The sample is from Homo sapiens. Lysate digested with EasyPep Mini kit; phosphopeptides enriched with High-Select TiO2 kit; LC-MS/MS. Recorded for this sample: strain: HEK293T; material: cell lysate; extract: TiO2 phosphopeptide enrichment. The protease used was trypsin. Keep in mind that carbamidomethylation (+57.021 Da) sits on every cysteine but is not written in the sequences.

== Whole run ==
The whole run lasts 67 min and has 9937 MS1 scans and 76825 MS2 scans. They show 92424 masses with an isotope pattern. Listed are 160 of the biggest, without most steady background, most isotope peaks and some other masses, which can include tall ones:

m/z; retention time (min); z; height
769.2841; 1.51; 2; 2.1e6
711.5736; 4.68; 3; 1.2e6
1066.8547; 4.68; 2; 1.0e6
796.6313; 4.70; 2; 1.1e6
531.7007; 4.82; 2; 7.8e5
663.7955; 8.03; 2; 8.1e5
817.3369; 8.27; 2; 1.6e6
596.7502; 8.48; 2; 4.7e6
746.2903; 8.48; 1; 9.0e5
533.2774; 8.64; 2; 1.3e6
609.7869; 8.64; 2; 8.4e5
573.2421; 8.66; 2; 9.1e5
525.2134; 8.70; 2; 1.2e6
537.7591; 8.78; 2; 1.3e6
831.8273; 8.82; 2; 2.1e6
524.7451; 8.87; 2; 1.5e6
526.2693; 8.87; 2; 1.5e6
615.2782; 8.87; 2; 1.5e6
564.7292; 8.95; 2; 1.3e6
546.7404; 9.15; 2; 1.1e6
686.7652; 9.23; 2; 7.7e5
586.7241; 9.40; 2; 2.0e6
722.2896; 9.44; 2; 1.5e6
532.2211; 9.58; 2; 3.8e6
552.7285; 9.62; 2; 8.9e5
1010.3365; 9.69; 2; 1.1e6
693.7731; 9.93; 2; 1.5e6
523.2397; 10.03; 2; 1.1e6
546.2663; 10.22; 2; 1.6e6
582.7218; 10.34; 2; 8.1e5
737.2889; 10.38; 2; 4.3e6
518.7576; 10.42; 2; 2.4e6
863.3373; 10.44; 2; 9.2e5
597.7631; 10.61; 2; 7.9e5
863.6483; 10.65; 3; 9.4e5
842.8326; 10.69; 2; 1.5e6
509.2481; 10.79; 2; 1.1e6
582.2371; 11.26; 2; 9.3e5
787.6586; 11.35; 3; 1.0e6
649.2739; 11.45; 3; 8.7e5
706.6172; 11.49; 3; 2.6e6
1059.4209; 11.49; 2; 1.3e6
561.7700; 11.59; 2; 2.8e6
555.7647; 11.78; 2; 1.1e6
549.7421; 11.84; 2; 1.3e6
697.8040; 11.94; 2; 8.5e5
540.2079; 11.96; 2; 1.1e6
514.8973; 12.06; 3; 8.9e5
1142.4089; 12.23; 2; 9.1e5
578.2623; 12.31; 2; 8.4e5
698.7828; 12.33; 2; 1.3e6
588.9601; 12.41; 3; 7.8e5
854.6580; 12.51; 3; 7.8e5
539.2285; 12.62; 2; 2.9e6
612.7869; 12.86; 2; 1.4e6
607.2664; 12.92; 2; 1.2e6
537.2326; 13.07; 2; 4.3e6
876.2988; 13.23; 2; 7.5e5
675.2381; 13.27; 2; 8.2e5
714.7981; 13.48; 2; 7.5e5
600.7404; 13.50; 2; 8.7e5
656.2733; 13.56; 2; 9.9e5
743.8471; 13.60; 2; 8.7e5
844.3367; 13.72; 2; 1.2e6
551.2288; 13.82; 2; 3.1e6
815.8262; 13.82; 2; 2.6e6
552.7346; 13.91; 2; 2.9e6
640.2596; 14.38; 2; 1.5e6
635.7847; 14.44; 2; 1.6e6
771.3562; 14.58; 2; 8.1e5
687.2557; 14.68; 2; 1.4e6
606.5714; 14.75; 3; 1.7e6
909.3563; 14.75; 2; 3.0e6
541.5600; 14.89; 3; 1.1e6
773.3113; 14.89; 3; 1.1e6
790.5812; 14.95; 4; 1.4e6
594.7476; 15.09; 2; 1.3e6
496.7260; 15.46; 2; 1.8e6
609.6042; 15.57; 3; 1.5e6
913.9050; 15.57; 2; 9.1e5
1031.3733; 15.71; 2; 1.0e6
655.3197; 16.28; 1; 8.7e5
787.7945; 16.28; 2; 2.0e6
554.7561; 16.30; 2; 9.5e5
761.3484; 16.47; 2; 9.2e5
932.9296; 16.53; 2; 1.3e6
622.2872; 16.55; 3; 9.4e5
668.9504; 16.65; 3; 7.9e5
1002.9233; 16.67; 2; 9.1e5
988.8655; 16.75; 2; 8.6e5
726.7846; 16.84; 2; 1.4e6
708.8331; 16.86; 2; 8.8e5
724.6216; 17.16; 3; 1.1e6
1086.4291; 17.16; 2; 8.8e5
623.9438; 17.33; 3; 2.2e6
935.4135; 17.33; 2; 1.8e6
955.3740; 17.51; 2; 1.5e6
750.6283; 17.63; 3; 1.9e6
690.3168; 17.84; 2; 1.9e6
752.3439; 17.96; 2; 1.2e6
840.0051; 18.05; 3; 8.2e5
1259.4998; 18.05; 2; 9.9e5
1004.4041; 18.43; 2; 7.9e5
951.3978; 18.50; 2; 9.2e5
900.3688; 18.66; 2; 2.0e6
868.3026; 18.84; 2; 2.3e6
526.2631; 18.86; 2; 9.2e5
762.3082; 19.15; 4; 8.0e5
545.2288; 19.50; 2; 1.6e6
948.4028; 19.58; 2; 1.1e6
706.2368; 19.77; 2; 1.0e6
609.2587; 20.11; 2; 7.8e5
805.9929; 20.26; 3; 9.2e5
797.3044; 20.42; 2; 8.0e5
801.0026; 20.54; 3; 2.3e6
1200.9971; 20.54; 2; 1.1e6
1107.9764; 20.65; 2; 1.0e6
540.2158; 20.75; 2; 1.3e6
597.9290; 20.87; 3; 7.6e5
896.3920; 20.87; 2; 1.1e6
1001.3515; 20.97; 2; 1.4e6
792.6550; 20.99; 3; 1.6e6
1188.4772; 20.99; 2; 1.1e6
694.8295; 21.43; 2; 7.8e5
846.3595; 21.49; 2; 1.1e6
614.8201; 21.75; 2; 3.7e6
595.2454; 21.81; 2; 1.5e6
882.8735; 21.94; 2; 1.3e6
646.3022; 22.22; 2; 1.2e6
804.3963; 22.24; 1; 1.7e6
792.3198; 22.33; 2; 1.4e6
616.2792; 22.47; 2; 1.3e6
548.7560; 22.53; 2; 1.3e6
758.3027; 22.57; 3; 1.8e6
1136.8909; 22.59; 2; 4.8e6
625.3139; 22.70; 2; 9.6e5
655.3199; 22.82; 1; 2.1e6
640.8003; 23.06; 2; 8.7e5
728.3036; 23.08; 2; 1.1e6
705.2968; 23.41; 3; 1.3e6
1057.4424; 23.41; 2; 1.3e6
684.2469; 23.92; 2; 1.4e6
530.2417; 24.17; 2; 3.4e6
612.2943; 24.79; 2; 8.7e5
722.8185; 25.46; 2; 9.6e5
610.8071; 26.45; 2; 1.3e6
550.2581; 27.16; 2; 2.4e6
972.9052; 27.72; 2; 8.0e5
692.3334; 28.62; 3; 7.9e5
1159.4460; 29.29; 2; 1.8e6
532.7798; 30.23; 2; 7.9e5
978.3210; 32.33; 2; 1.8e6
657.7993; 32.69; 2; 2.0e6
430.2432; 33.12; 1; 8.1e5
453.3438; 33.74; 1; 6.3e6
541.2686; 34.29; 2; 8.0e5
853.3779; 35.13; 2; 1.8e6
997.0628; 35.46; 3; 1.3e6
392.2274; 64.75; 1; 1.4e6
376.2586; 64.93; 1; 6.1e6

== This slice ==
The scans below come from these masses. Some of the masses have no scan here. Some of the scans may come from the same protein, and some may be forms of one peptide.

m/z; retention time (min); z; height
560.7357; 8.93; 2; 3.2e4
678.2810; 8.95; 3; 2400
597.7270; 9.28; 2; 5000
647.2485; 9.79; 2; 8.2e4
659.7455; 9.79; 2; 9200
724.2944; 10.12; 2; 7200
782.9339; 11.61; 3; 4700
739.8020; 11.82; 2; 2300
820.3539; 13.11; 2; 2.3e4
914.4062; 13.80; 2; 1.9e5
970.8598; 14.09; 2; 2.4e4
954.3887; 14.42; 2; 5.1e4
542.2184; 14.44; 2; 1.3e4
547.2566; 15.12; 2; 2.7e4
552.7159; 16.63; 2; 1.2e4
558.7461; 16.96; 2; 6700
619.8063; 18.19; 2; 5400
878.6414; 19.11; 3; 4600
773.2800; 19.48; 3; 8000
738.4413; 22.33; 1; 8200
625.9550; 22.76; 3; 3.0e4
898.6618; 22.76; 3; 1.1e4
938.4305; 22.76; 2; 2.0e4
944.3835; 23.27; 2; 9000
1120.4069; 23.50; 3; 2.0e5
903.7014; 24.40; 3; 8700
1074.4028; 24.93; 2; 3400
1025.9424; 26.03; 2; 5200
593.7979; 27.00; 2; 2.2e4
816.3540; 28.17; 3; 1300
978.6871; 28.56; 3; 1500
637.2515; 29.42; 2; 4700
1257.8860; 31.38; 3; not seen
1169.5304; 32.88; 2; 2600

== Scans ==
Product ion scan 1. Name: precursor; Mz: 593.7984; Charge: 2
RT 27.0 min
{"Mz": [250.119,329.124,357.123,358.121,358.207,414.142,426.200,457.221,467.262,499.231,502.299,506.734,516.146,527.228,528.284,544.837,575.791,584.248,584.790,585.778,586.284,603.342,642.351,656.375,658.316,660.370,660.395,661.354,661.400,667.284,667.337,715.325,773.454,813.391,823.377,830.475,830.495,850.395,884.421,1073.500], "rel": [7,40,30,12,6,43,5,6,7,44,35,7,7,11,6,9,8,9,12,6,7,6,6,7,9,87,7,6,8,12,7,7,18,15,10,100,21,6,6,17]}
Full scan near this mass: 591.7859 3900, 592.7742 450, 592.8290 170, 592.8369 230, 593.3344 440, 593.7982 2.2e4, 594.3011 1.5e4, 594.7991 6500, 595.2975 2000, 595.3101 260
Putative peptide: LY[Phospho]GLGTGVAQK (99%)
Protein: CCR4-NOT transcription complex subunit 8 (CNOT8, Q9UFF9)
What each peak is: [(502.299, "y5"), (603.342, "y6"), (660.370, "y7"), (773.454, "y8"), (830.475, "y9"), (1073.500, "y10"), (357.123, "b2"), (414.142, "b3"), (527.228, "b4"), (584.248, "b5"), (642.351, "y7-H2O"), (667.284, "b6-H2O"), (823.377, "b8-H2O"), (329.124, "a2"), (499.231, "a4"), (584.790, "precursor-H2O++")]

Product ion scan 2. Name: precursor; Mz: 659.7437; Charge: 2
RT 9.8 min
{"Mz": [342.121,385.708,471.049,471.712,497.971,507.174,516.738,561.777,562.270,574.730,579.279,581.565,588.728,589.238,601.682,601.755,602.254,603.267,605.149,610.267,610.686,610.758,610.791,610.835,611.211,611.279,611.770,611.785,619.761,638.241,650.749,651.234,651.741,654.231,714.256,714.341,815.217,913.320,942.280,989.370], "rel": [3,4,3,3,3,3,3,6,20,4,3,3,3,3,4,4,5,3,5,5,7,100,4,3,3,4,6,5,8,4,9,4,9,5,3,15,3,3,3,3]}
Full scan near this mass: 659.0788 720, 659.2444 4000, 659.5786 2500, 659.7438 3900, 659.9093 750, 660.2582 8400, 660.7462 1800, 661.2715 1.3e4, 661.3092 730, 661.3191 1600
Putative peptide: RGS[Phospho]GS[Phospho]PEDTPR (60%) / something else (40%)
Protein: Dedicator of cytokinesis protein 6 (DOCK6, Q96HP0), if the peptide is right
What each peak is: [(714.341, "y6"), (605.149, "b5"), (507.174, "b5-H3PO4"), (610.758, "precursor-H3PO4++"), (650.749, "precursor-H2O++"), (651.234, "precursor-NH3++")]

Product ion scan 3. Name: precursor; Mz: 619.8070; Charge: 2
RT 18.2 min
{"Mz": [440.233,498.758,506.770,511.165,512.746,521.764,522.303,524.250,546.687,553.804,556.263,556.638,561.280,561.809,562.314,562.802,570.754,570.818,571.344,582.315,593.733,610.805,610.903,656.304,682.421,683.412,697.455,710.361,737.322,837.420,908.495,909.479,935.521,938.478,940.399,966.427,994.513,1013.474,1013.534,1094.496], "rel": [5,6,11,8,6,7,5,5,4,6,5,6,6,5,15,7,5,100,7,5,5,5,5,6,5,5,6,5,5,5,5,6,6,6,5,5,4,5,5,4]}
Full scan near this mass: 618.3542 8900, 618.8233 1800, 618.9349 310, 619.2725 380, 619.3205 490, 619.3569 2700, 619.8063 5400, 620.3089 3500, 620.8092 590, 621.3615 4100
Putative peptide: KPITEIQDS[Phospho]K (80%) / KPIT[Phospho]EIQDSK (10%)
These differ only in where the modification sits.
Protein: Nuclear valosin-containing protein-like (NVL, O15381)
What each peak is for the first candidate: [(1013.474, "y8"), (682.421, "b6"), (506.770, "y9-H3PO4++"), (994.513, "b9-H3PO4"), (570.818, "precursor-H3PO4++"), (610.805, "precursor-H2O++")]

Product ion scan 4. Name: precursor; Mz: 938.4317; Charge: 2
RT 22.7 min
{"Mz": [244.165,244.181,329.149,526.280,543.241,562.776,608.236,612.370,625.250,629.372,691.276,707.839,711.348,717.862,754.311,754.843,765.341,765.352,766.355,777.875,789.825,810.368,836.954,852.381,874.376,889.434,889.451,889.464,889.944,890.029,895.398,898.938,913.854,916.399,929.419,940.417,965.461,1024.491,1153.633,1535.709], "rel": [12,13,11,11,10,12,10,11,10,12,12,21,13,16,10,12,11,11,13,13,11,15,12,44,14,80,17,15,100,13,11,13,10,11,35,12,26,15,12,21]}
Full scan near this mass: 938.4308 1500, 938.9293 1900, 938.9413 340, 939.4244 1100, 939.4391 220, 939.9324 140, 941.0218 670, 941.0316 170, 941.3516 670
Putative peptide: ASTSDYQVIS[Phospho]DRQTPK (85%) / something else (15%)
Protein: Nucleoporin NUP35 (NUP35, Q8NFH5)
What each peak is: [(244.165, "y2"), (629.372, "y5"), (1024.491, "y8"), (707.839, "y11++"), (765.352, "y12++"), (625.250, "b6"), (852.381, "b8"), (965.461, "b9"), (1153.633, "y10-H3PO4"), (329.149, "b4-H2O"), (889.434, "precursor-H3PO4++"), (929.419, "precursor-H2O++")]

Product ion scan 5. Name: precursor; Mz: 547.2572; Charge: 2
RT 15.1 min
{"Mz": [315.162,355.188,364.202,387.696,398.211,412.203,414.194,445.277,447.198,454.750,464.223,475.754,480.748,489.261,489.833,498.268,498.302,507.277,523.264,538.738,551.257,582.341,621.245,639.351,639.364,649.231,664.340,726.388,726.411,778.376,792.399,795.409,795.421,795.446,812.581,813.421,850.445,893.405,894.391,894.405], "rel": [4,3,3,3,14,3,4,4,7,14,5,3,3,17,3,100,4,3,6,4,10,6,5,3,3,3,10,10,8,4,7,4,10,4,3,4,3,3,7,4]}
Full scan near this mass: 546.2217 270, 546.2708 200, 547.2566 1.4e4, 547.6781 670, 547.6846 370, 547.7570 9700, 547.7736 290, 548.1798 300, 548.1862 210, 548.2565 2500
Putative peptide: S[Phospho]LSSGHLQGK (90%)
What each peak is: [(445.277, "y4"), (582.341, "y5"), (639.351, "y6"), (726.388, "y7"), (813.421, "y8"), (649.231, "b6"), (315.162, "y3-NH3"), (355.188, "y7-NH3++"), (795.409, "y8-H2O"), (398.211, "y8-H2O++"), (454.750, "y9-H2O++"), (414.194, "b5-H3PO4"), (551.257, "b6-H3PO4"), (664.340, "b7-H3PO4"), (792.399, "b8-H3PO4"), (498.268, "precursor-H3PO4++"), (538.738, "precursor-NH3++")]

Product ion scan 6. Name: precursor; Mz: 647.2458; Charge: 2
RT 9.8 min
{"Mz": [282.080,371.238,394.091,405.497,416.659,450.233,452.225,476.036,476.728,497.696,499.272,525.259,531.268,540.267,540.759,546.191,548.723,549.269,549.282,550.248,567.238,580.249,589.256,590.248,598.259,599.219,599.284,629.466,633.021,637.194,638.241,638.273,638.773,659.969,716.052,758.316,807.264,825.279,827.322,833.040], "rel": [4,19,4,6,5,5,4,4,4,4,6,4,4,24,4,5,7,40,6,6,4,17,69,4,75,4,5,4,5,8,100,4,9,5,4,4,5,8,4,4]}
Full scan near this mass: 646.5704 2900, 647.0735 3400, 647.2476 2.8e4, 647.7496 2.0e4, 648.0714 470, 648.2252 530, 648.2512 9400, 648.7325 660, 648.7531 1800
Putative peptide: ES[Phospho]SRDTS[Phospho]PVR (30%) / ESS[Phospho]RDTS[Phospho]PVR (15%) / something else (55%)
These differ only in where the modification sits.
Protein: CLIP-associating protein 2 (CLASP2, O75122), if the peptide is right
What each peak is for the first candidate: [(371.238, "y3"), (450.233, "y8-H3PO4++"), (637.194, "b5-H2O"), (825.279, "b7-H3PO4"), (598.259, "precursor-H3PO4++"), (638.241, "precursor-H2O++")]

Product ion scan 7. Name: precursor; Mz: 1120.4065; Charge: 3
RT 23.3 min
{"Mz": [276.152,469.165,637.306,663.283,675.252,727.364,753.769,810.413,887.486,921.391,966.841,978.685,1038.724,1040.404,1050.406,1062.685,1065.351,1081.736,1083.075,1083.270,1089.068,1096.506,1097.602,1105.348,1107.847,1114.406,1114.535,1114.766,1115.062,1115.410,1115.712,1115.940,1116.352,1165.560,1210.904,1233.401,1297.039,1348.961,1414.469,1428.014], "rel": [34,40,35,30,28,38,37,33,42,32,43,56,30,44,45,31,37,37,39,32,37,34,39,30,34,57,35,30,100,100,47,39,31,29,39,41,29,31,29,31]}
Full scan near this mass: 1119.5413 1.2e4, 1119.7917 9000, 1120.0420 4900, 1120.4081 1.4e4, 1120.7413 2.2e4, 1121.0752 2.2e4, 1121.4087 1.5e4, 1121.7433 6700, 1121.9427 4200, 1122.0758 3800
Putative peptide: EPEMPGPREES[Phospho]EEEEDEDDEEEEEEEK (60%) / something else (40%)
Protein: Protein DEK (DEK, P35659), if the peptide is right
What each peak is: [(276.152, "y2"), (663.283, "y5"), (1050.406, "y8"), (1233.401, "y19++"), (1348.961, "b22++"), (753.769, "y12-H2O++"), (1428.014, "y23-H2O++"), (966.841, "b16-H2O++"), (1210.904, "b20-H2O++"), (1114.406, "precursor-H2O+++")]

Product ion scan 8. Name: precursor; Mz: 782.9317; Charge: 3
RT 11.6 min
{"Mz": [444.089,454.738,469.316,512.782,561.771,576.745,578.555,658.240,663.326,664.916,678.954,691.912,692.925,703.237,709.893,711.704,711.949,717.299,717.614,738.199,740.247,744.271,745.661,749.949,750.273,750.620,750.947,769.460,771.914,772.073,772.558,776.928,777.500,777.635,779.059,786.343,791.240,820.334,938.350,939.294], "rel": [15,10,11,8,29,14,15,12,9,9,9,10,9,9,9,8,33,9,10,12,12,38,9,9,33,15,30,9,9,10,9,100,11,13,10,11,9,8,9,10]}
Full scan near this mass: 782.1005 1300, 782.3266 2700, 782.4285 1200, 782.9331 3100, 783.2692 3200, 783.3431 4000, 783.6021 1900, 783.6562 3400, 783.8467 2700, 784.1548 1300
Putative peptide: EES[Phospho]S[Phospho]DDEDKES[Phospho]EEEPPKK (45%) / something else (55%)
Protein: Protein DEK (DEK, P35659), if the peptide is right
What each peak is: [(469.316, "y4"), (576.745, "y9++"), (820.334, "y13++"), (939.294, "b15-H3PO4++"), (750.273, "precursor-H3PO4+++"), (776.928, "precursor-H2O+++")]

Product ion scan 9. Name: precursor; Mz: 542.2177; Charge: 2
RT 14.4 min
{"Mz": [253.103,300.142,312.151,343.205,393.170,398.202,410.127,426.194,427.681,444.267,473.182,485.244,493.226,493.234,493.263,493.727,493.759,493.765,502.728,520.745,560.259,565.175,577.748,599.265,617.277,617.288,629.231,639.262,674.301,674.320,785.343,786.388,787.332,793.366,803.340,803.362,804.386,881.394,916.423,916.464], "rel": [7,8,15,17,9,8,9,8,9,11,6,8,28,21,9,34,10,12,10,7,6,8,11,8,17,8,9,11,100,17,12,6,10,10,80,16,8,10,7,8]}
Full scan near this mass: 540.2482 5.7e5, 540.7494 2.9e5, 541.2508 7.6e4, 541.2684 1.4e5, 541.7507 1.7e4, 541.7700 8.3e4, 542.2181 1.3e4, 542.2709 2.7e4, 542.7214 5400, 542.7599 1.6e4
Putative peptide: S[Phospho]LEGGGCPAR (99%)
Protein: FH1/FH2 domain-containing protein 1 (FHOD1, Q9Y613)
What each peak is: [(343.205, "y3"), (560.259, "y5"), (617.277, "y6"), (674.301, "y7"), (803.340, "y8"), (916.423, "y9"), (410.127, "b3"), (785.343, "y8-H2O"), (393.170, "y8-H2O++"), (312.151, "b3-H3PO4"), (426.194, "b5-H3PO4"), (493.226, "precursor-H3PO4++"), (493.727, "precursor-H3PO4++ 13C")]

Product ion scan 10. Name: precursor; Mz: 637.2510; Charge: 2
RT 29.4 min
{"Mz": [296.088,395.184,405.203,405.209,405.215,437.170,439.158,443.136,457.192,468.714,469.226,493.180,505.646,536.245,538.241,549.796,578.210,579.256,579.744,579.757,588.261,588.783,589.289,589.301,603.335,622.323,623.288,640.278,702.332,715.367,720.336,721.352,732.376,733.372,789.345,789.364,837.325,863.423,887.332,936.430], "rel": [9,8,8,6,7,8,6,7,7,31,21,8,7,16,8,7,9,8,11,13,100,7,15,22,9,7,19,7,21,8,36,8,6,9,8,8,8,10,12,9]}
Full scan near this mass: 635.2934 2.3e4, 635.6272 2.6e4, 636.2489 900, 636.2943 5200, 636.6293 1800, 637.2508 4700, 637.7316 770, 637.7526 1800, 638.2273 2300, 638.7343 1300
Putative peptide: [Gln->pyro-Glu]-QQFS[Phospho]PSMTER (99%)
Protein: E3 ubiquitin-protein ligase DTX3L (DTX3L, Q8TDB6)
What each peak is: [(405.209, "y3"), (536.245, "y4"), (623.288, "y5"), (720.336, "y6"), (887.332, "y7"), (702.332, "y6-H2O"), (789.364, "y7-H3PO4"), (395.184, "y7-H3PO4++"), (936.430, "y8-H3PO4"), (468.714, "y8-H3PO4++"), (640.278, "b6-H3PO4"), (588.261, "precursor-H3PO4++"), (443.136, "internal QFS[Phospho]")]

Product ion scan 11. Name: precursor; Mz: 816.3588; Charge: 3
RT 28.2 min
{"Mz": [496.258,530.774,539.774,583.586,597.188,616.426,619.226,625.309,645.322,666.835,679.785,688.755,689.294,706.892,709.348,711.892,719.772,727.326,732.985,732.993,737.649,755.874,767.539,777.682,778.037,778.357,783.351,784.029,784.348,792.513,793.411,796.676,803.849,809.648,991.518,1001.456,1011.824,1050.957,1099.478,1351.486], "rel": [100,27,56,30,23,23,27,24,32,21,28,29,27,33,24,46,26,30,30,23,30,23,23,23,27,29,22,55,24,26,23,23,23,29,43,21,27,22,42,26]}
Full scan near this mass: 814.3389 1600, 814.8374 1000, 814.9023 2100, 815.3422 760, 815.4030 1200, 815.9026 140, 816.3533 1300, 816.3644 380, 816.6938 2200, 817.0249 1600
Putative peptide: YSPTS[Phospho]PKYS[Phospho]PTSPTYSPTTPK (35%) / YS[Phospho]PTSPKYS[Phospho]PTSPTYSPTTPK (10%) / YSPTSPKYS[Phospho]PTS[Phospho]PTYSPTTPK (5%) / YSPTS[Phospho]PKYSPTS[Phospho]PTYSPTTPK (5%) / something else (45%)
These differ only in where the modification sits.
Protein: DNA-directed RNA polymerase II subunit RPB1 (POLR2A, P24928), if the peptide is right
What each peak is for the first candidate: [(793.411, "y7"), (991.518, "y9"), (496.258, "y9++"), (539.774, "y10++"), (803.849, "y14++"), (732.985, "y19+++"), (530.774, "y10-H2O++"), (1001.456, "y18-H3PO4++"), (1351.486, "b11-H2O"), (679.785, "b12-H3PO4++"), (719.772, "b12-H2O++")]

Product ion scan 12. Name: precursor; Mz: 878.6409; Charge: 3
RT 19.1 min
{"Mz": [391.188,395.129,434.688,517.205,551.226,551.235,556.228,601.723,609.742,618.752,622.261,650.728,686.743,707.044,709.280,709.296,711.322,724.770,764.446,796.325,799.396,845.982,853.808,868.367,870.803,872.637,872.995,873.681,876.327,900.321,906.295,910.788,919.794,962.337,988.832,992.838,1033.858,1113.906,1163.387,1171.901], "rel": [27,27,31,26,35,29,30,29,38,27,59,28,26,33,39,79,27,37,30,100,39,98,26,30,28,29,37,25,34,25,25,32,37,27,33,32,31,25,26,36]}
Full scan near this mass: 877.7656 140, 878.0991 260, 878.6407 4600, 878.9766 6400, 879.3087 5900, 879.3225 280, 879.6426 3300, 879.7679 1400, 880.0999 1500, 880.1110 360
Putative peptide: YESYGMHSDDDANS[Phospho]DASSACSER (75%) / YES[Phospho]YGMHSDDDANSDASSACSER (5%) / something else (20%)
These differ only in where the modification sits.
Protein: CLIP-associating protein 2 (CLASP2, O75122), if the peptide is right
What each peak is for the first candidate: [(391.188, "y3"), (551.226, "y4"), (622.261, "y5"), (709.296, "y6"), (796.325, "y7"), (650.728, "b11++"), (919.794, "b16++"), (618.752, "y12-H3PO4++"), (870.803, "b16-H3PO4++"), (910.788, "b16-H2O++"), (845.982, "precursor-H3PO4+++"), (872.637, "precursor-H2O+++")]

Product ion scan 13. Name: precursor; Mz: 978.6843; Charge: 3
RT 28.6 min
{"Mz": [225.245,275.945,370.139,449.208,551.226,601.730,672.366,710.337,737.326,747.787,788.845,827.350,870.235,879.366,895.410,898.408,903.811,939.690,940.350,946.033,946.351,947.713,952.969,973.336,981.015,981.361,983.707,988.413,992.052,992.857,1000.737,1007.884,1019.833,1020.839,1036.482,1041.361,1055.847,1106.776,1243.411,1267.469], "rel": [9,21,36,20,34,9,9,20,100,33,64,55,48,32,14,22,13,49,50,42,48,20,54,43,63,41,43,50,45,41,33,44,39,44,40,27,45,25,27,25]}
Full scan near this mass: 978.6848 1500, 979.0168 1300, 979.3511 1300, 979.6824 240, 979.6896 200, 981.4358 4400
Putative peptide: RYEPY[Phospho]GMY[Phospho]SDDDANSDASSVCSER (40%) / RYEPYGMY[Phospho]SDDDANS[Phospho]DASSVCSER (5%) / something else (55%)
These differ only in where the modification sits.
Protein: CLIP-associating protein 1 (CLASP1, Q7Z460), if the peptide is right
What each peak is for the first candidate: [(551.226, "y4"), (737.326, "y6"), (895.410, "y8"), (1243.411, "y21++"), (449.208, "b3"), (1055.847, "b17++"), (747.787, "y14-H2O++"), (946.033, "precursor-H3PO4+++")]

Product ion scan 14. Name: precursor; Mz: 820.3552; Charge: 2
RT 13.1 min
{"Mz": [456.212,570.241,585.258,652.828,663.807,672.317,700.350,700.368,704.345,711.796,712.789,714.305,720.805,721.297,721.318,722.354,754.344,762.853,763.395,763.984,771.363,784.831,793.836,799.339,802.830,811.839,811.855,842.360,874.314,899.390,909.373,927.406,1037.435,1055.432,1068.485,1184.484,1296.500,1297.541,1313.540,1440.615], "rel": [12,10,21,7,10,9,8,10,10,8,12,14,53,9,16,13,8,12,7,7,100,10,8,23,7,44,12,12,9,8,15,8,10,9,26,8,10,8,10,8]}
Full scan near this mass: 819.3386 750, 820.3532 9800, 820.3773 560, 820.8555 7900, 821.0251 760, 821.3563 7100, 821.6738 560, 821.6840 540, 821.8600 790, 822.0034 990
Putative peptide: AQQQEEQGS[Phospho]VNDVK (99%)
Protein: Ribosomal biogenesis protein LAS1L (LAS1L, Q9Y4W2)
What each peak is: [(1055.432, "y9"), (1184.484, "y10"), (1440.615, "y12"), (720.805, "y12++"), (784.831, "y13++"), (456.212, "b4"), (585.258, "b5"), (714.305, "b6"), (842.360, "b7"), (899.390, "b8"), (700.368, "y7-H3PO4"), (909.373, "y8-NH3"), (1037.435, "y9-H2O"), (711.796, "y12-H2O++"), (771.363, "precursor-H3PO4++"), (811.839, "precursor-NH3++")]

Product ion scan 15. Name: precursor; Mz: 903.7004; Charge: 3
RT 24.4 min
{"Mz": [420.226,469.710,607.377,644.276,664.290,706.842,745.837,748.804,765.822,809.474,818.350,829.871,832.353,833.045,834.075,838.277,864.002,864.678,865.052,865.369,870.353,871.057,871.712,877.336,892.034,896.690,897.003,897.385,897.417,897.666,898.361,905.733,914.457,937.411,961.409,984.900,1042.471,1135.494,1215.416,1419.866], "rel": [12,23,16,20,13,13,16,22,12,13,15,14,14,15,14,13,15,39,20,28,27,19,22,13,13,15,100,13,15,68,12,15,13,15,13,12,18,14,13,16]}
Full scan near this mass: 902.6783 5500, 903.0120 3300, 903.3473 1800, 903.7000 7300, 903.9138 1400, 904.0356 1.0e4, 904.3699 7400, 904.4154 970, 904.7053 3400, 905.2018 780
Putative peptide: ASSDGEGTMSRPASVDGS[Phospho]PVS[Phospho]PSTNR (15%) / ASS[Phospho]DGEGTMSRPASVDGSPVS[Phospho]PSTNR (10%) / AS[Phospho]SDGEGTMSRPASVDGSPVS[Phospho]PSTNR (10%) / something else (65%)
These differ only in where the modification sits.
Protein: Insulin receptor substrate 1 (IRS1, P35568), if the peptide is right
What each peak is for the first candidate: [(937.411, "y8"), (984.900, "b20++"), (420.226, "y8-H3PO4++"), (765.822, "b16-H2O++"), (871.057, "precursor-H3PO4+++")]

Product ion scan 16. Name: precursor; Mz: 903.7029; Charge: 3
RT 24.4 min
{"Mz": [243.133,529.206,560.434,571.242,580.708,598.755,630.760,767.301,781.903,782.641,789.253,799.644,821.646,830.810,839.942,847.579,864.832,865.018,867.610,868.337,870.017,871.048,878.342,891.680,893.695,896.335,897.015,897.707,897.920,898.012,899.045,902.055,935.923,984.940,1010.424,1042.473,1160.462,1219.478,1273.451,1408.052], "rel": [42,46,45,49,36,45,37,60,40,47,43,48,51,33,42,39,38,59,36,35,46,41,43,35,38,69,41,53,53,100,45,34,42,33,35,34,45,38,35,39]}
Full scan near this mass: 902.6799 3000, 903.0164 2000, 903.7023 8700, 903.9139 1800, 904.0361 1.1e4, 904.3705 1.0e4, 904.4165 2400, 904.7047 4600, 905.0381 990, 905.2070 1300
Putative peptide: no confident match

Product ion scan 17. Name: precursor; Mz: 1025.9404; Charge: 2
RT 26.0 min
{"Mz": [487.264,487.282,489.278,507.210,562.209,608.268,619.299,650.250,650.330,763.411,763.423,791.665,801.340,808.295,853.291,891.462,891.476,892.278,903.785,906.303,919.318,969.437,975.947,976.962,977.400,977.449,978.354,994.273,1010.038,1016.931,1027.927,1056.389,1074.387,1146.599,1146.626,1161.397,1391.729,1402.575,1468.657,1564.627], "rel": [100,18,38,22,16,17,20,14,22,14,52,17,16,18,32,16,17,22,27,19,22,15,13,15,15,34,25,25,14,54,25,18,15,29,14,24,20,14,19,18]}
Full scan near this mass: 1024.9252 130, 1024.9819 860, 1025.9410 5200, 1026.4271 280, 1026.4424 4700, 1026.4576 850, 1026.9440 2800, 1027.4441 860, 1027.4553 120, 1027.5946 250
Putative peptide: SGSSSSSSGT[Phospho]PASQLYPQSR (50%) / SGSSSSS[Phospho]SGTPASQLYPQSR (10%) / SGSSSSSS[Phospho]GTPASQLYPQSR (10%) / SGSSSS[Phospho]SSGTPASQLYPQSR (5%) / something else (25%)
These differ only in where the modification sits.
Protein: Kinesin-like protein KIF3B (KIF3B, O15066), if the peptide is right
What each peak is for the first candidate: [(487.264, "y4"), (650.330, "y5"), (763.411, "y6"), (891.476, "y7"), (1146.599, "y10"), (1564.627, "b16"), (562.209, "b7-H2O"), (976.962, "precursor-H3PO4++"), (1016.931, "precursor-H2O++")]

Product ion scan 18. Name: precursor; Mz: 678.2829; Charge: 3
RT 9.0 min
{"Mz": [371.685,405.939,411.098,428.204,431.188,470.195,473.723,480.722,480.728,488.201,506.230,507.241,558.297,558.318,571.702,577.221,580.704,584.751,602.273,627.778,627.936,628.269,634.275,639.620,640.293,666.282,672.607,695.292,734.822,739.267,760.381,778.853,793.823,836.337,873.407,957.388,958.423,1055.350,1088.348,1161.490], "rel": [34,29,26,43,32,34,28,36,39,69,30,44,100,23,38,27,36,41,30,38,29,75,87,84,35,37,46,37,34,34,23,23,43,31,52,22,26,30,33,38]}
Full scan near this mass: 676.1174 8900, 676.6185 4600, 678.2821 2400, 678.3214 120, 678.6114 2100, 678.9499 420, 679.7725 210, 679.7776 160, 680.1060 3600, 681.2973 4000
Putative peptide: RAQTTNSNSSSS[Phospho]SDVSTHS (30%) / RAQTTNSNSSS[Phospho]SSDVSTHS (20%) / RAQTTNSNSS[Phospho]SSSDVSTHS (20%) / RAQTTNSNSSSSS[Phospho]DVSTHS (15%) / something else (15%)
These differ only in where the modification sits.
Protein: CLIP-associating protein 1 (CLASP1, Q7Z460)
What each peak is for the first candidate: [(431.188, "y4"), (580.704, "y11++"), (558.297, "b5"), (873.407, "b8"), (480.728, "b9++"), (1055.350, "y10-H2O"), (488.201, "y10-H3PO4++"), (571.702, "y11-H2O++"), (371.685, "b7-NH3++"), (428.204, "b8-H2O++"), (602.273, "b12-H3PO4++"), (836.337, "b16-H2O++"), (672.607, "precursor-NH3+++")]

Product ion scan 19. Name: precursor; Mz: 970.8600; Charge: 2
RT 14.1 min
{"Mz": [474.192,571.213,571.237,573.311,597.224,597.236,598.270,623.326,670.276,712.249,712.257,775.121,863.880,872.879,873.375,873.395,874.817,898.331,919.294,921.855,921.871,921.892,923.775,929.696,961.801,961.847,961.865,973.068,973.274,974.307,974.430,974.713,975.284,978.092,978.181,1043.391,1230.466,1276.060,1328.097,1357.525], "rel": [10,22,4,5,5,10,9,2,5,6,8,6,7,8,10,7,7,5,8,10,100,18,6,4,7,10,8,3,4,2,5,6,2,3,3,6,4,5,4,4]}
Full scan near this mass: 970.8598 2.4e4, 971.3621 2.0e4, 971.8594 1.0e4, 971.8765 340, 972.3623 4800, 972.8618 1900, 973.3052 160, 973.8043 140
Putative peptide: S[Phospho]KATEDGEEDEVS[Phospho]AGEK (70%) / SKAT[Phospho]EDGEEDEVS[Phospho]AGEK (20%)
These differ only in where the modification sits.
Protein: Fanconi anemia group D2 protein (FANCD2, Q9BXW9)
What each peak is for the first candidate: [(571.213, "y5"), (670.276, "y6"), (1043.391, "y9"), (597.224, "b5"), (712.257, "b6"), (898.331, "b8"), (921.871, "precursor-H3PO4++"), (961.847, "precursor-H2O++")]

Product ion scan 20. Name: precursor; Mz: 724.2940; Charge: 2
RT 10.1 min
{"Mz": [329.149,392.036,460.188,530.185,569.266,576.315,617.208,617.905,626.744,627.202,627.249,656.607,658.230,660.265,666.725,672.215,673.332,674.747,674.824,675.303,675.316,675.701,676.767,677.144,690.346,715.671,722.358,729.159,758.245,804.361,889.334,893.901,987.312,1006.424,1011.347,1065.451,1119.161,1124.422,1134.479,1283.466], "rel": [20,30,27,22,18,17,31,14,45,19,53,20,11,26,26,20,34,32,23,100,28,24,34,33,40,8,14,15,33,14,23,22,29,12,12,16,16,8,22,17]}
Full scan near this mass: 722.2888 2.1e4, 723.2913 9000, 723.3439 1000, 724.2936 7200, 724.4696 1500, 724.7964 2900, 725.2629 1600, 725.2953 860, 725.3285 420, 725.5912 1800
Putative peptide: SKS[Phospho]EDMDNVQSK (80%) / S[Phospho]KSEDMDNVQSK (10%)
These differ only in where the modification sits.
Protein: Activating transcription factor 7-interacting protein 1 (ATF7IP, Q6VMQ6)
What each peak is for the first candidate: [(690.346, "y6"), (1065.451, "y9"), (627.202, "b5"), (758.245, "b6"), (987.312, "b8"), (804.361, "y7-NH3"), (1134.479, "y10-H3PO4"), (660.265, "b6-H3PO4"), (889.334, "b8-H3PO4"), (1283.466, "b11-H2O"), (675.303, "precursor-H3PO4++"), (460.188, "internal MDNV")]

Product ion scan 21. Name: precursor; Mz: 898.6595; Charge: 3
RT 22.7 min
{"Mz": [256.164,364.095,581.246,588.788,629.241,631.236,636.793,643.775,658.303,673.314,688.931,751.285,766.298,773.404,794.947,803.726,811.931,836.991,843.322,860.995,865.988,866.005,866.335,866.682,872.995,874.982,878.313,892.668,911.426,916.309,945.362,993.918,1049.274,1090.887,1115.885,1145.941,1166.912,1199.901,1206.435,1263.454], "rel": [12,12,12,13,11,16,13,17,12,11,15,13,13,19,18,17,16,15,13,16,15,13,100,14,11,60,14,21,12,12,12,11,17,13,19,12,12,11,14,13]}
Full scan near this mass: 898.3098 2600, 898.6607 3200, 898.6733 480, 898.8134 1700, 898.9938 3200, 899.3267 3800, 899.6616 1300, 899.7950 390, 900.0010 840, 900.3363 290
Putative peptide: APETDDSFSDVDCHS[Phospho]NQEDTGCK (35%) / APETDDSFSDVDCHSNQEDT[Phospho]GCK (25%) / something else (40%)
These differ only in where the modification sits.
Protein: Protein PMS2CL (PMS2CL, Q68D20), if the peptide is right
What each peak is for the first candidate: [(916.309, "y15++"), (1090.887, "y18++"), (1263.454, "y21++"), (874.982, "y22+++"), (629.241, "b6"), (766.298, "y13-H3PO4++"), (866.005, "precursor-H3PO4+++"), (892.668, "precursor-H2O+++")]

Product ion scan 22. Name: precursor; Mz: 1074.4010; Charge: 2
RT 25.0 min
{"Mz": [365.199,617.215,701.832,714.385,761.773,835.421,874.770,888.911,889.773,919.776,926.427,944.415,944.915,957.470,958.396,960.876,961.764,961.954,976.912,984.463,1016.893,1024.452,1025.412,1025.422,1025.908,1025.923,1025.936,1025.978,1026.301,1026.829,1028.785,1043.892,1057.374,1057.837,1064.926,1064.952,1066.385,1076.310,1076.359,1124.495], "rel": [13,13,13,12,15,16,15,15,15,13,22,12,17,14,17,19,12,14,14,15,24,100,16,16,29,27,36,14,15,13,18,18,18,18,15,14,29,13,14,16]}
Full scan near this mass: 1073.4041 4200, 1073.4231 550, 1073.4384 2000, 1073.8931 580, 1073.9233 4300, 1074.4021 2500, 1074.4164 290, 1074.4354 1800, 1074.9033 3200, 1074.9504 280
Putative peptide: NDREY[Phospho]DS[Phospho]GDTDEIIAM[Oxidation]K (40%) / NDREY[Phospho]DSGDT[Phospho]DEIIAM[Oxidation]K (10%) / NDREYDS[Phospho]GDT[Phospho]DEIIAM[Oxidation]K (5%) / something else (45%)
These differ only in where the modification sits.
Protein: Nucleolar protein 8 (NOL8, Q76FK4), if the peptide is right
What each peak is for the first candidate: [(835.421, "y7"), (1025.412, "precursor-H3PO4++"), (1025.908, "precursor-H3PO4++ 13C"), (1025.923, "precursor-H3PO4++ 13C")]

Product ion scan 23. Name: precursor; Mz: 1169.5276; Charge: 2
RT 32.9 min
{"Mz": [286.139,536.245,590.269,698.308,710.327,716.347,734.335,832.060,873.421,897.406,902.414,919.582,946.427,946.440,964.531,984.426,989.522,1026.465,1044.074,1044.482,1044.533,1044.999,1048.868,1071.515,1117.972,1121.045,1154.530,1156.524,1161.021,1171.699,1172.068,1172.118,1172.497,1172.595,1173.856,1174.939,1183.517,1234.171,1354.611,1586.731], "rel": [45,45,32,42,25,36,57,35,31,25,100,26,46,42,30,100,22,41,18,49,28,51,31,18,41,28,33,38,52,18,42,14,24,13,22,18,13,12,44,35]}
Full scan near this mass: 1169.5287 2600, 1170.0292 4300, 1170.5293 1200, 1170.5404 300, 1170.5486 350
Putative peptide: YSPTSPTYSPTSPVY[Phospho]TPTSPK (65%) / YSPTSPTYSPTS[Phospho]PVYTPTSPK (10%) / YSPTSPTYSPTSPVYT[Phospho]PTSPK (5%) / YSPTSPTYSPTSPVYTPTS[Phospho]PK (5%) / something else (15%)
These differ only in where the modification sits.
Protein: DNA-directed RNA polymerase II subunit RPB1 (POLR2A, P24928)
What each peak is for the first candidate: [(1156.524, "y10"), (1354.611, "y12"), (1044.482, "y19++"), (536.245, "b5"), (734.335, "b7"), (897.406, "b8"), (984.426, "b9"), (1586.731, "y14-H2O"), (1161.021, "precursor-NH3++"), (286.139, "internal SPT")]

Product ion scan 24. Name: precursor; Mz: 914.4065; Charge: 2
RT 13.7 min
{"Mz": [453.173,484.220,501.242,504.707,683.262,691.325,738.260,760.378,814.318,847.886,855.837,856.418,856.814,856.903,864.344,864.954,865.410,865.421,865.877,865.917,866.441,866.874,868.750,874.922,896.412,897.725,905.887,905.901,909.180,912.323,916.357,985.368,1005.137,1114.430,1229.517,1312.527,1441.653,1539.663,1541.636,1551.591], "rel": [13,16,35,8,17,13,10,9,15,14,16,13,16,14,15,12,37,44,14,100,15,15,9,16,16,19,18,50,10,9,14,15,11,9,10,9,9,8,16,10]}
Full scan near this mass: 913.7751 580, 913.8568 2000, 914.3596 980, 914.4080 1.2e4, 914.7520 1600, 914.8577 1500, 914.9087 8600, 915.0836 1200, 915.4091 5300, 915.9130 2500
Putative peptide: RQSS[Phospho]GSATNVASTPDNR (15%) / RQSSGS[Phospho]ATNVASTPDNR (15%) / RQS[Phospho]SGSATNVASTPDNR (15%) / RQSSGSATNVAST[Phospho]PDNR (5%) / something else (50%)
These differ only in where the modification sits.
Protein: CLIP-associating protein 1 (CLASP1, Q7Z460), if the peptide is right
What each peak is for the first candidate: [(501.242, "y4"), (683.262, "b6"), (1539.663, "b15"), (484.220, "y4-NH3"), (1441.653, "b15-H3PO4"), (865.410, "precursor-H3PO4++"), (905.887, "precursor-NH3++")]

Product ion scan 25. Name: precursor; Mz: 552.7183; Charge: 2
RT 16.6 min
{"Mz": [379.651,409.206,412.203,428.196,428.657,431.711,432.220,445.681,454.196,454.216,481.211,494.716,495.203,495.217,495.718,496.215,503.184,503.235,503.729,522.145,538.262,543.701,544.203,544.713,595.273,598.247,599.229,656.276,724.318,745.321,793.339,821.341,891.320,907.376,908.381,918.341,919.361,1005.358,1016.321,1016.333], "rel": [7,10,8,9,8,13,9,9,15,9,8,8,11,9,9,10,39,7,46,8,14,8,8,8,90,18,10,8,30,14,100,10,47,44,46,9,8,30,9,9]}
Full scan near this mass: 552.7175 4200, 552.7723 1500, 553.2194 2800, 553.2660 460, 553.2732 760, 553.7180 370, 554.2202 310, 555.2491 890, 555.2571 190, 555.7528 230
Putative peptide: VNS[Phospho]EGEFDK (99%)
Protein: Ubiquitin carboxyl-terminal hydrolase 33 (USP33, Q8TEY7)
What each peak is: [(409.206, "y3"), (595.273, "y5"), (724.318, "y6"), (891.320, "y7"), (1005.358, "y8"), (503.184, "y8++"), (793.339, "y7-H3PO4"), (907.376, "y8-H3PO4"), (454.196, "y8-H3PO4++"), (598.247, "b6-H3PO4"), (745.321, "b7-H3PO4"), (503.729, "precursor-H3PO4++"), (544.203, "precursor-NH3++"), (908.381, "y8-H3PO4 13C")]

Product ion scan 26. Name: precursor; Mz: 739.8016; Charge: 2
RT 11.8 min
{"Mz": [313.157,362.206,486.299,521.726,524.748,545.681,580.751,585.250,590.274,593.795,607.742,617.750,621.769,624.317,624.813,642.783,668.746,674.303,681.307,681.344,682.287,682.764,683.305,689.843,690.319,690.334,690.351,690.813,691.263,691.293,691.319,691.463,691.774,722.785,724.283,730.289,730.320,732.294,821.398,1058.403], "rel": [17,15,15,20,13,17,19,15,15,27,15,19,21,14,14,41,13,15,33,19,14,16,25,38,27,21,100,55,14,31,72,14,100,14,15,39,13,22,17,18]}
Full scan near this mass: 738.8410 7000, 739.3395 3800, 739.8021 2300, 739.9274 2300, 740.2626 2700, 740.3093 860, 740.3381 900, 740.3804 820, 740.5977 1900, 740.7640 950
Putative peptide: ASSSKES[Phospho]PS[Phospho]PSVR (40%) / ASSSKES[Phospho]PSPS[Phospho]VR (15%) / something else (45%)
These differ only in where the modification sits.
Protein: Coiled-coil and C2 domain-containing protein 1B (CC2D1B, Q5T0F9), if the peptide is right
What each peak is for the first candidate: [(590.274, "b6"), (524.748, "y9-H3PO4++"), (690.813, "precursor-H3PO4++"), (691.319, "precursor-H3PO4++ 13C")]

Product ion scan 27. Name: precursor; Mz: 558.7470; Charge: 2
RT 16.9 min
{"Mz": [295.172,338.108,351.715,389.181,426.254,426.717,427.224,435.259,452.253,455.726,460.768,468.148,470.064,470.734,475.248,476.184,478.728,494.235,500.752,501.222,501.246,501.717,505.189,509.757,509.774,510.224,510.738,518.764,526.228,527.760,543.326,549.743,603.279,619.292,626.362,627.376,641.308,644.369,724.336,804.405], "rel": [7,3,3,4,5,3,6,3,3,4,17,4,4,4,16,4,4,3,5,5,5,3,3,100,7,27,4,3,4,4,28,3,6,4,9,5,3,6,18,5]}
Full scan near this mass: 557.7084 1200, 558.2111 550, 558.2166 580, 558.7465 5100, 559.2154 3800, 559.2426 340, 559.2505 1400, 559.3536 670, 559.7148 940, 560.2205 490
Putative peptide: S[Phospho]PKT[Phospho]PTGLR (99%)
Protein: Nucleolar protein 8 (NOL8, Q76FK4)
What each peak is: [(543.326, "y5"), (724.336, "y6"), (426.717, "y7++"), (475.248, "y8++"), (626.362, "y6-H3PO4"), (426.254, "y8-H3PO4++"), (295.172, "b3-H3PO4"), (476.184, "b4-H3PO4"), (509.757, "precursor-H3PO4++"), (549.743, "precursor-H2O++")]

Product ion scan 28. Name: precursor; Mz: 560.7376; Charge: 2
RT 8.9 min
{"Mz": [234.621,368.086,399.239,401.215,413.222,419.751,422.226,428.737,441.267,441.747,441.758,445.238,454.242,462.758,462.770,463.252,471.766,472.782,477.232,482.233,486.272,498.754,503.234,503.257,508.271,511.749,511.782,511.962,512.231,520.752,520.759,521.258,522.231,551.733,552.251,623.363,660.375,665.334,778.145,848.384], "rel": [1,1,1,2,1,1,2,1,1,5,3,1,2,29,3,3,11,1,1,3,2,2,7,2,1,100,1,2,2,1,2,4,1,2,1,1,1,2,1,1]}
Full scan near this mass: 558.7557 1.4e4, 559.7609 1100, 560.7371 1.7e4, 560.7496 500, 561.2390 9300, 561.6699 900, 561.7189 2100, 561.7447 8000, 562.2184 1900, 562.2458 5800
Putative peptide: S[Phospho]RGRS[Phospho]LER (90%)
Protein: Tight junction protein 2 (TJP2, Q9UDY2)
What each peak is: [(477.232, "y7++"), (399.239, "y3-H2O"), (486.272, "y4-H3PO4"), (848.384, "b7-H3PO4"), (511.749, "precursor-H3PO4++"), (551.733, "precursor-H2O++")]

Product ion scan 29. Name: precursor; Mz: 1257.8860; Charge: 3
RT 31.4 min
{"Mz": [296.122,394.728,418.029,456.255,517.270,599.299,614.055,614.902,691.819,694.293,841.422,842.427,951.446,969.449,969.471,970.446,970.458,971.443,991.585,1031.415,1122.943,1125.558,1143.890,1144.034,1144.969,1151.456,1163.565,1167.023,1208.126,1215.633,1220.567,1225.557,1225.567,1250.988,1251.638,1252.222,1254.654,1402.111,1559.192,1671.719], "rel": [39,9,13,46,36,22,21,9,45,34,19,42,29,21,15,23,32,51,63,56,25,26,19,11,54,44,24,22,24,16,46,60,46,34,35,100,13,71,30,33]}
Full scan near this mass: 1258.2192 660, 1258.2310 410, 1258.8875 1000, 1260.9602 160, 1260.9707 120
Putative peptide: TLSEPAGPSEPPGPPAPAGPASDTEEEEPGPEGT[Phospho]PPSR (55%) / something else (45%)
Protein: Caskin-2 (CASKIN2, Q8WXE0), if the peptide is right
What each peak is: [(456.255, "y4"), (694.293, "y6"), (1031.415, "y19++"), (1402.111, "y28++"), (599.299, "b6"), (969.449, "b10"), (1163.565, "b12"), (1220.567, "b13"), (951.446, "b10-H2O"), (1252.222, "precursor-NH3+++"), (970.446, "b10 13C")]

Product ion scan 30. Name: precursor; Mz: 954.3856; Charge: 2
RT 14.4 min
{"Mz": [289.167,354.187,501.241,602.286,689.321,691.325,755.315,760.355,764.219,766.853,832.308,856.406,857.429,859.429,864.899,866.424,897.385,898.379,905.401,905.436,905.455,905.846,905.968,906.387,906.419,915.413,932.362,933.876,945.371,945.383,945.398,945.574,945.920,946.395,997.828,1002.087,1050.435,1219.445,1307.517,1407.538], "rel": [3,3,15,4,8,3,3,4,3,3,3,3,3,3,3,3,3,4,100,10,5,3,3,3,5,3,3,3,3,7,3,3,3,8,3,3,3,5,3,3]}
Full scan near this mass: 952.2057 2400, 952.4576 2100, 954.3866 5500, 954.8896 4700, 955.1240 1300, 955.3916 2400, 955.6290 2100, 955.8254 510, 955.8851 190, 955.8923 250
Putative peptide: RQS[Phospho]SGS[Phospho]ATNVASTPDNR (25%) / RQS[Phospho]S[Phospho]GSATNVASTPDNR (20%) / RQS[Phospho]SGSAT[Phospho]NVASTPDNR (20%) / RQSS[Phospho]GS[Phospho]ATNVASTPDNR (10%) / something else (25%)
These differ only in where the modification sits.
Protein: CLIP-associating protein 1 (CLASP1, Q7Z460), if the peptide is right
What each peak is for the first candidate: [(289.167, "y2"), (501.241, "y4"), (602.286, "y5"), (689.321, "y6"), (760.355, "y7"), (859.429, "y8"), (1219.445, "b11"), (1407.538, "b13"), (354.187, "b3-H3PO4"), (1050.435, "b10-H3PO4"), (905.401, "precursor-H3PO4++"), (945.383, "precursor-H2O++")]

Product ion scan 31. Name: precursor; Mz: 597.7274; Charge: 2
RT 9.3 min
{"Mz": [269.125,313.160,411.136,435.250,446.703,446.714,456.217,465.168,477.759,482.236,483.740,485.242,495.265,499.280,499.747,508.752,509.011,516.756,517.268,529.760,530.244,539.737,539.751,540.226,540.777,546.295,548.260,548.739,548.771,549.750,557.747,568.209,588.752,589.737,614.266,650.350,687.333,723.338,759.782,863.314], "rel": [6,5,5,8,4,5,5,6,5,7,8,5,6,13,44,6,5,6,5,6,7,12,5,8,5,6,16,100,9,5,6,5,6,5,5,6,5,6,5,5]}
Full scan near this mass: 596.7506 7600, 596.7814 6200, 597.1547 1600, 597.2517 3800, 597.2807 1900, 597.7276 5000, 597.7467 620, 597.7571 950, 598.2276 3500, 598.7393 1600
Putative peptide: RSS[Phospho]HGS[Phospho]FTR (20%) / RS[Phospho]SHGS[Phospho]FTR (20%) / RSS[Phospho]HGSFT[Phospho]R (5%) / something else (55%)
These differ only in where the modification sits.
Protein: Rho guanine nucleotide exchange factor 17 (ARHGEF17, Q96PE2), if the peptide is right
What each peak is for the first candidate: [(411.136, "b3"), (313.160, "b3-H3PO4"), (548.739, "precursor-H3PO4++")]

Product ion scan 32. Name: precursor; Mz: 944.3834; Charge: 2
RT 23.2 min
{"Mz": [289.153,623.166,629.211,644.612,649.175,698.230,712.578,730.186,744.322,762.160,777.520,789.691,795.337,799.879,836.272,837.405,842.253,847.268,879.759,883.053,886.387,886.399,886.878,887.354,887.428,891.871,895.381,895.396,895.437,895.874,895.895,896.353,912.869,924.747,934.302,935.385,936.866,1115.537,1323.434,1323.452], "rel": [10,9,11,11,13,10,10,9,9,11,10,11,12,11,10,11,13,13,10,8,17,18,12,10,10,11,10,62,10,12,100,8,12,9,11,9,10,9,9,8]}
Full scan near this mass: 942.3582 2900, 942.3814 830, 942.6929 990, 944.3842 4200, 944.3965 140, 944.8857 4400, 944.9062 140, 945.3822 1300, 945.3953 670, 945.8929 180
Putative peptide: no peptide assigned

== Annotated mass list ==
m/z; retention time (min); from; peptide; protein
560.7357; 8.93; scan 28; S[Phospho]RGRS[Phospho]LER; TJP2
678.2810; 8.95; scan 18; RAQTTNSNSSSS[Phospho]SDVSTHS (site uncertain); CLASP1
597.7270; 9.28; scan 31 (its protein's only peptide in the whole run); RSS[Phospho]HGS[Phospho]FTR (only a guess); ARHGEF17, if the peptide is right (rests on one peptide)
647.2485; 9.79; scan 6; ES[Phospho]SRDTS[Phospho]PVR (only a guess); CLASP2, if the peptide is right
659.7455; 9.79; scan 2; RGS[Phospho]GS[Phospho]PEDTPR (uncertain); DOCK6, if the peptide is right
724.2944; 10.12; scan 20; SKS[Phospho]EDMDNVQSK (site uncertain); ATF7IP
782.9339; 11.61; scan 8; EES[Phospho]S[Phospho]DDEDKES[Phospho]EEEPPKK (only a guess); DEK, if the peptide is right
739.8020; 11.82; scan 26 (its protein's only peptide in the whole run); ASSSKES[Phospho]PS[Phospho]PSVR (only a guess); CC2D1B, if the peptide is right (rests on one peptide)
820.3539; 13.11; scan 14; AQQQEEQGS[Phospho]VNDVK; LAS1L
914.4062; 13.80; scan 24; RQSS[Phospho]GSATNVASTPDNR (only a guess); CLASP1, if the peptide is right
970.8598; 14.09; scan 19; S[Phospho]KATEDGEEDEVS[Phospho]AGEK (site uncertain); FANCD2
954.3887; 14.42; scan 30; RQS[Phospho]SGS[Phospho]ATNVASTPDNR (only a guess); CLASP1, if the peptide is right
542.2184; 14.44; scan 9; S[Phospho]LEGGGCPAR; FHOD1
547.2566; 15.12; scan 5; S[Phospho]LSSGHLQGK; -
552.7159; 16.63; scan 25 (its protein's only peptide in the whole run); VNS[Phospho]EGEFDK; USP33 (rests on one peptide)
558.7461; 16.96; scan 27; S[Phospho]PKT[Phospho]PTGLR; NOL8
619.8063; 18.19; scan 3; KPITEIQDS[Phospho]K (site uncertain); NVL
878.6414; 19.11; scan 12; YESYGMHSDDDANS[Phospho]DASSACSER (uncertain); CLASP2, if the peptide is right
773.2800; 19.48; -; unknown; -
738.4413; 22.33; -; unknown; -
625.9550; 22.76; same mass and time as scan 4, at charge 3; ASTSDYQVIS[Phospho]DRQTPK; NUP35
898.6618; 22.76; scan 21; APETDDSFSDVDCHS[Phospho]NQEDTGCK (only a guess); PMS2CL, if the peptide is right
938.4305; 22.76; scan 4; ASTSDYQVIS[Phospho]DRQTPK; NUP35
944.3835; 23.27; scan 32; unknown; -
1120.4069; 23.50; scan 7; EPEMPGPREES[Phospho]EEEEDEDDEEEEEEEK (uncertain); DEK, if the peptide is right
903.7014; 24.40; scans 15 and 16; ASSDGEGTMSRPASVDGS[Phospho]PVS[Phospho]PSTNR (only a guess); IRS1, if the peptide is right
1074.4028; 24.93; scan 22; NDREY[Phospho]DS[Phospho]GDTDEIIAM[Oxidation]K (only a guess); NOL8, if the peptide is right
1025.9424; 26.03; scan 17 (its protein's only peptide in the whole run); SGSSSSSSGT[Phospho]PASQLYPQSR (uncertain); KIF3B, if the peptide is right (rests on one peptide)
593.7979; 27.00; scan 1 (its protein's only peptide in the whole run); LY[Phospho]GLGTGVAQK; CNOT8 (rests on one peptide)
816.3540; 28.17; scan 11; YSPTS[Phospho]PKYS[Phospho]PTSPTYSPTTPK (only a guess); POLR2A, if the peptide is right
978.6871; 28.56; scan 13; RYEPY[Phospho]GMY[Phospho]SDDDANSDASSVCSER (only a guess); CLASP1, if the peptide is right
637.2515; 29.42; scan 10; [Gln->pyro-Glu]-QQFS[Phospho]PSMTER; DTX3L
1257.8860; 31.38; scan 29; TLSEPAGPSEPPGPPAPAGPASDTEEEEPGPEGT[Phospho]PPSR (uncertain); CASKIN2, if the peptide is right
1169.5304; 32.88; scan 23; YSPTSPTYSPTSPVY[Phospho]TPTSPK (site uncertain); POLR2A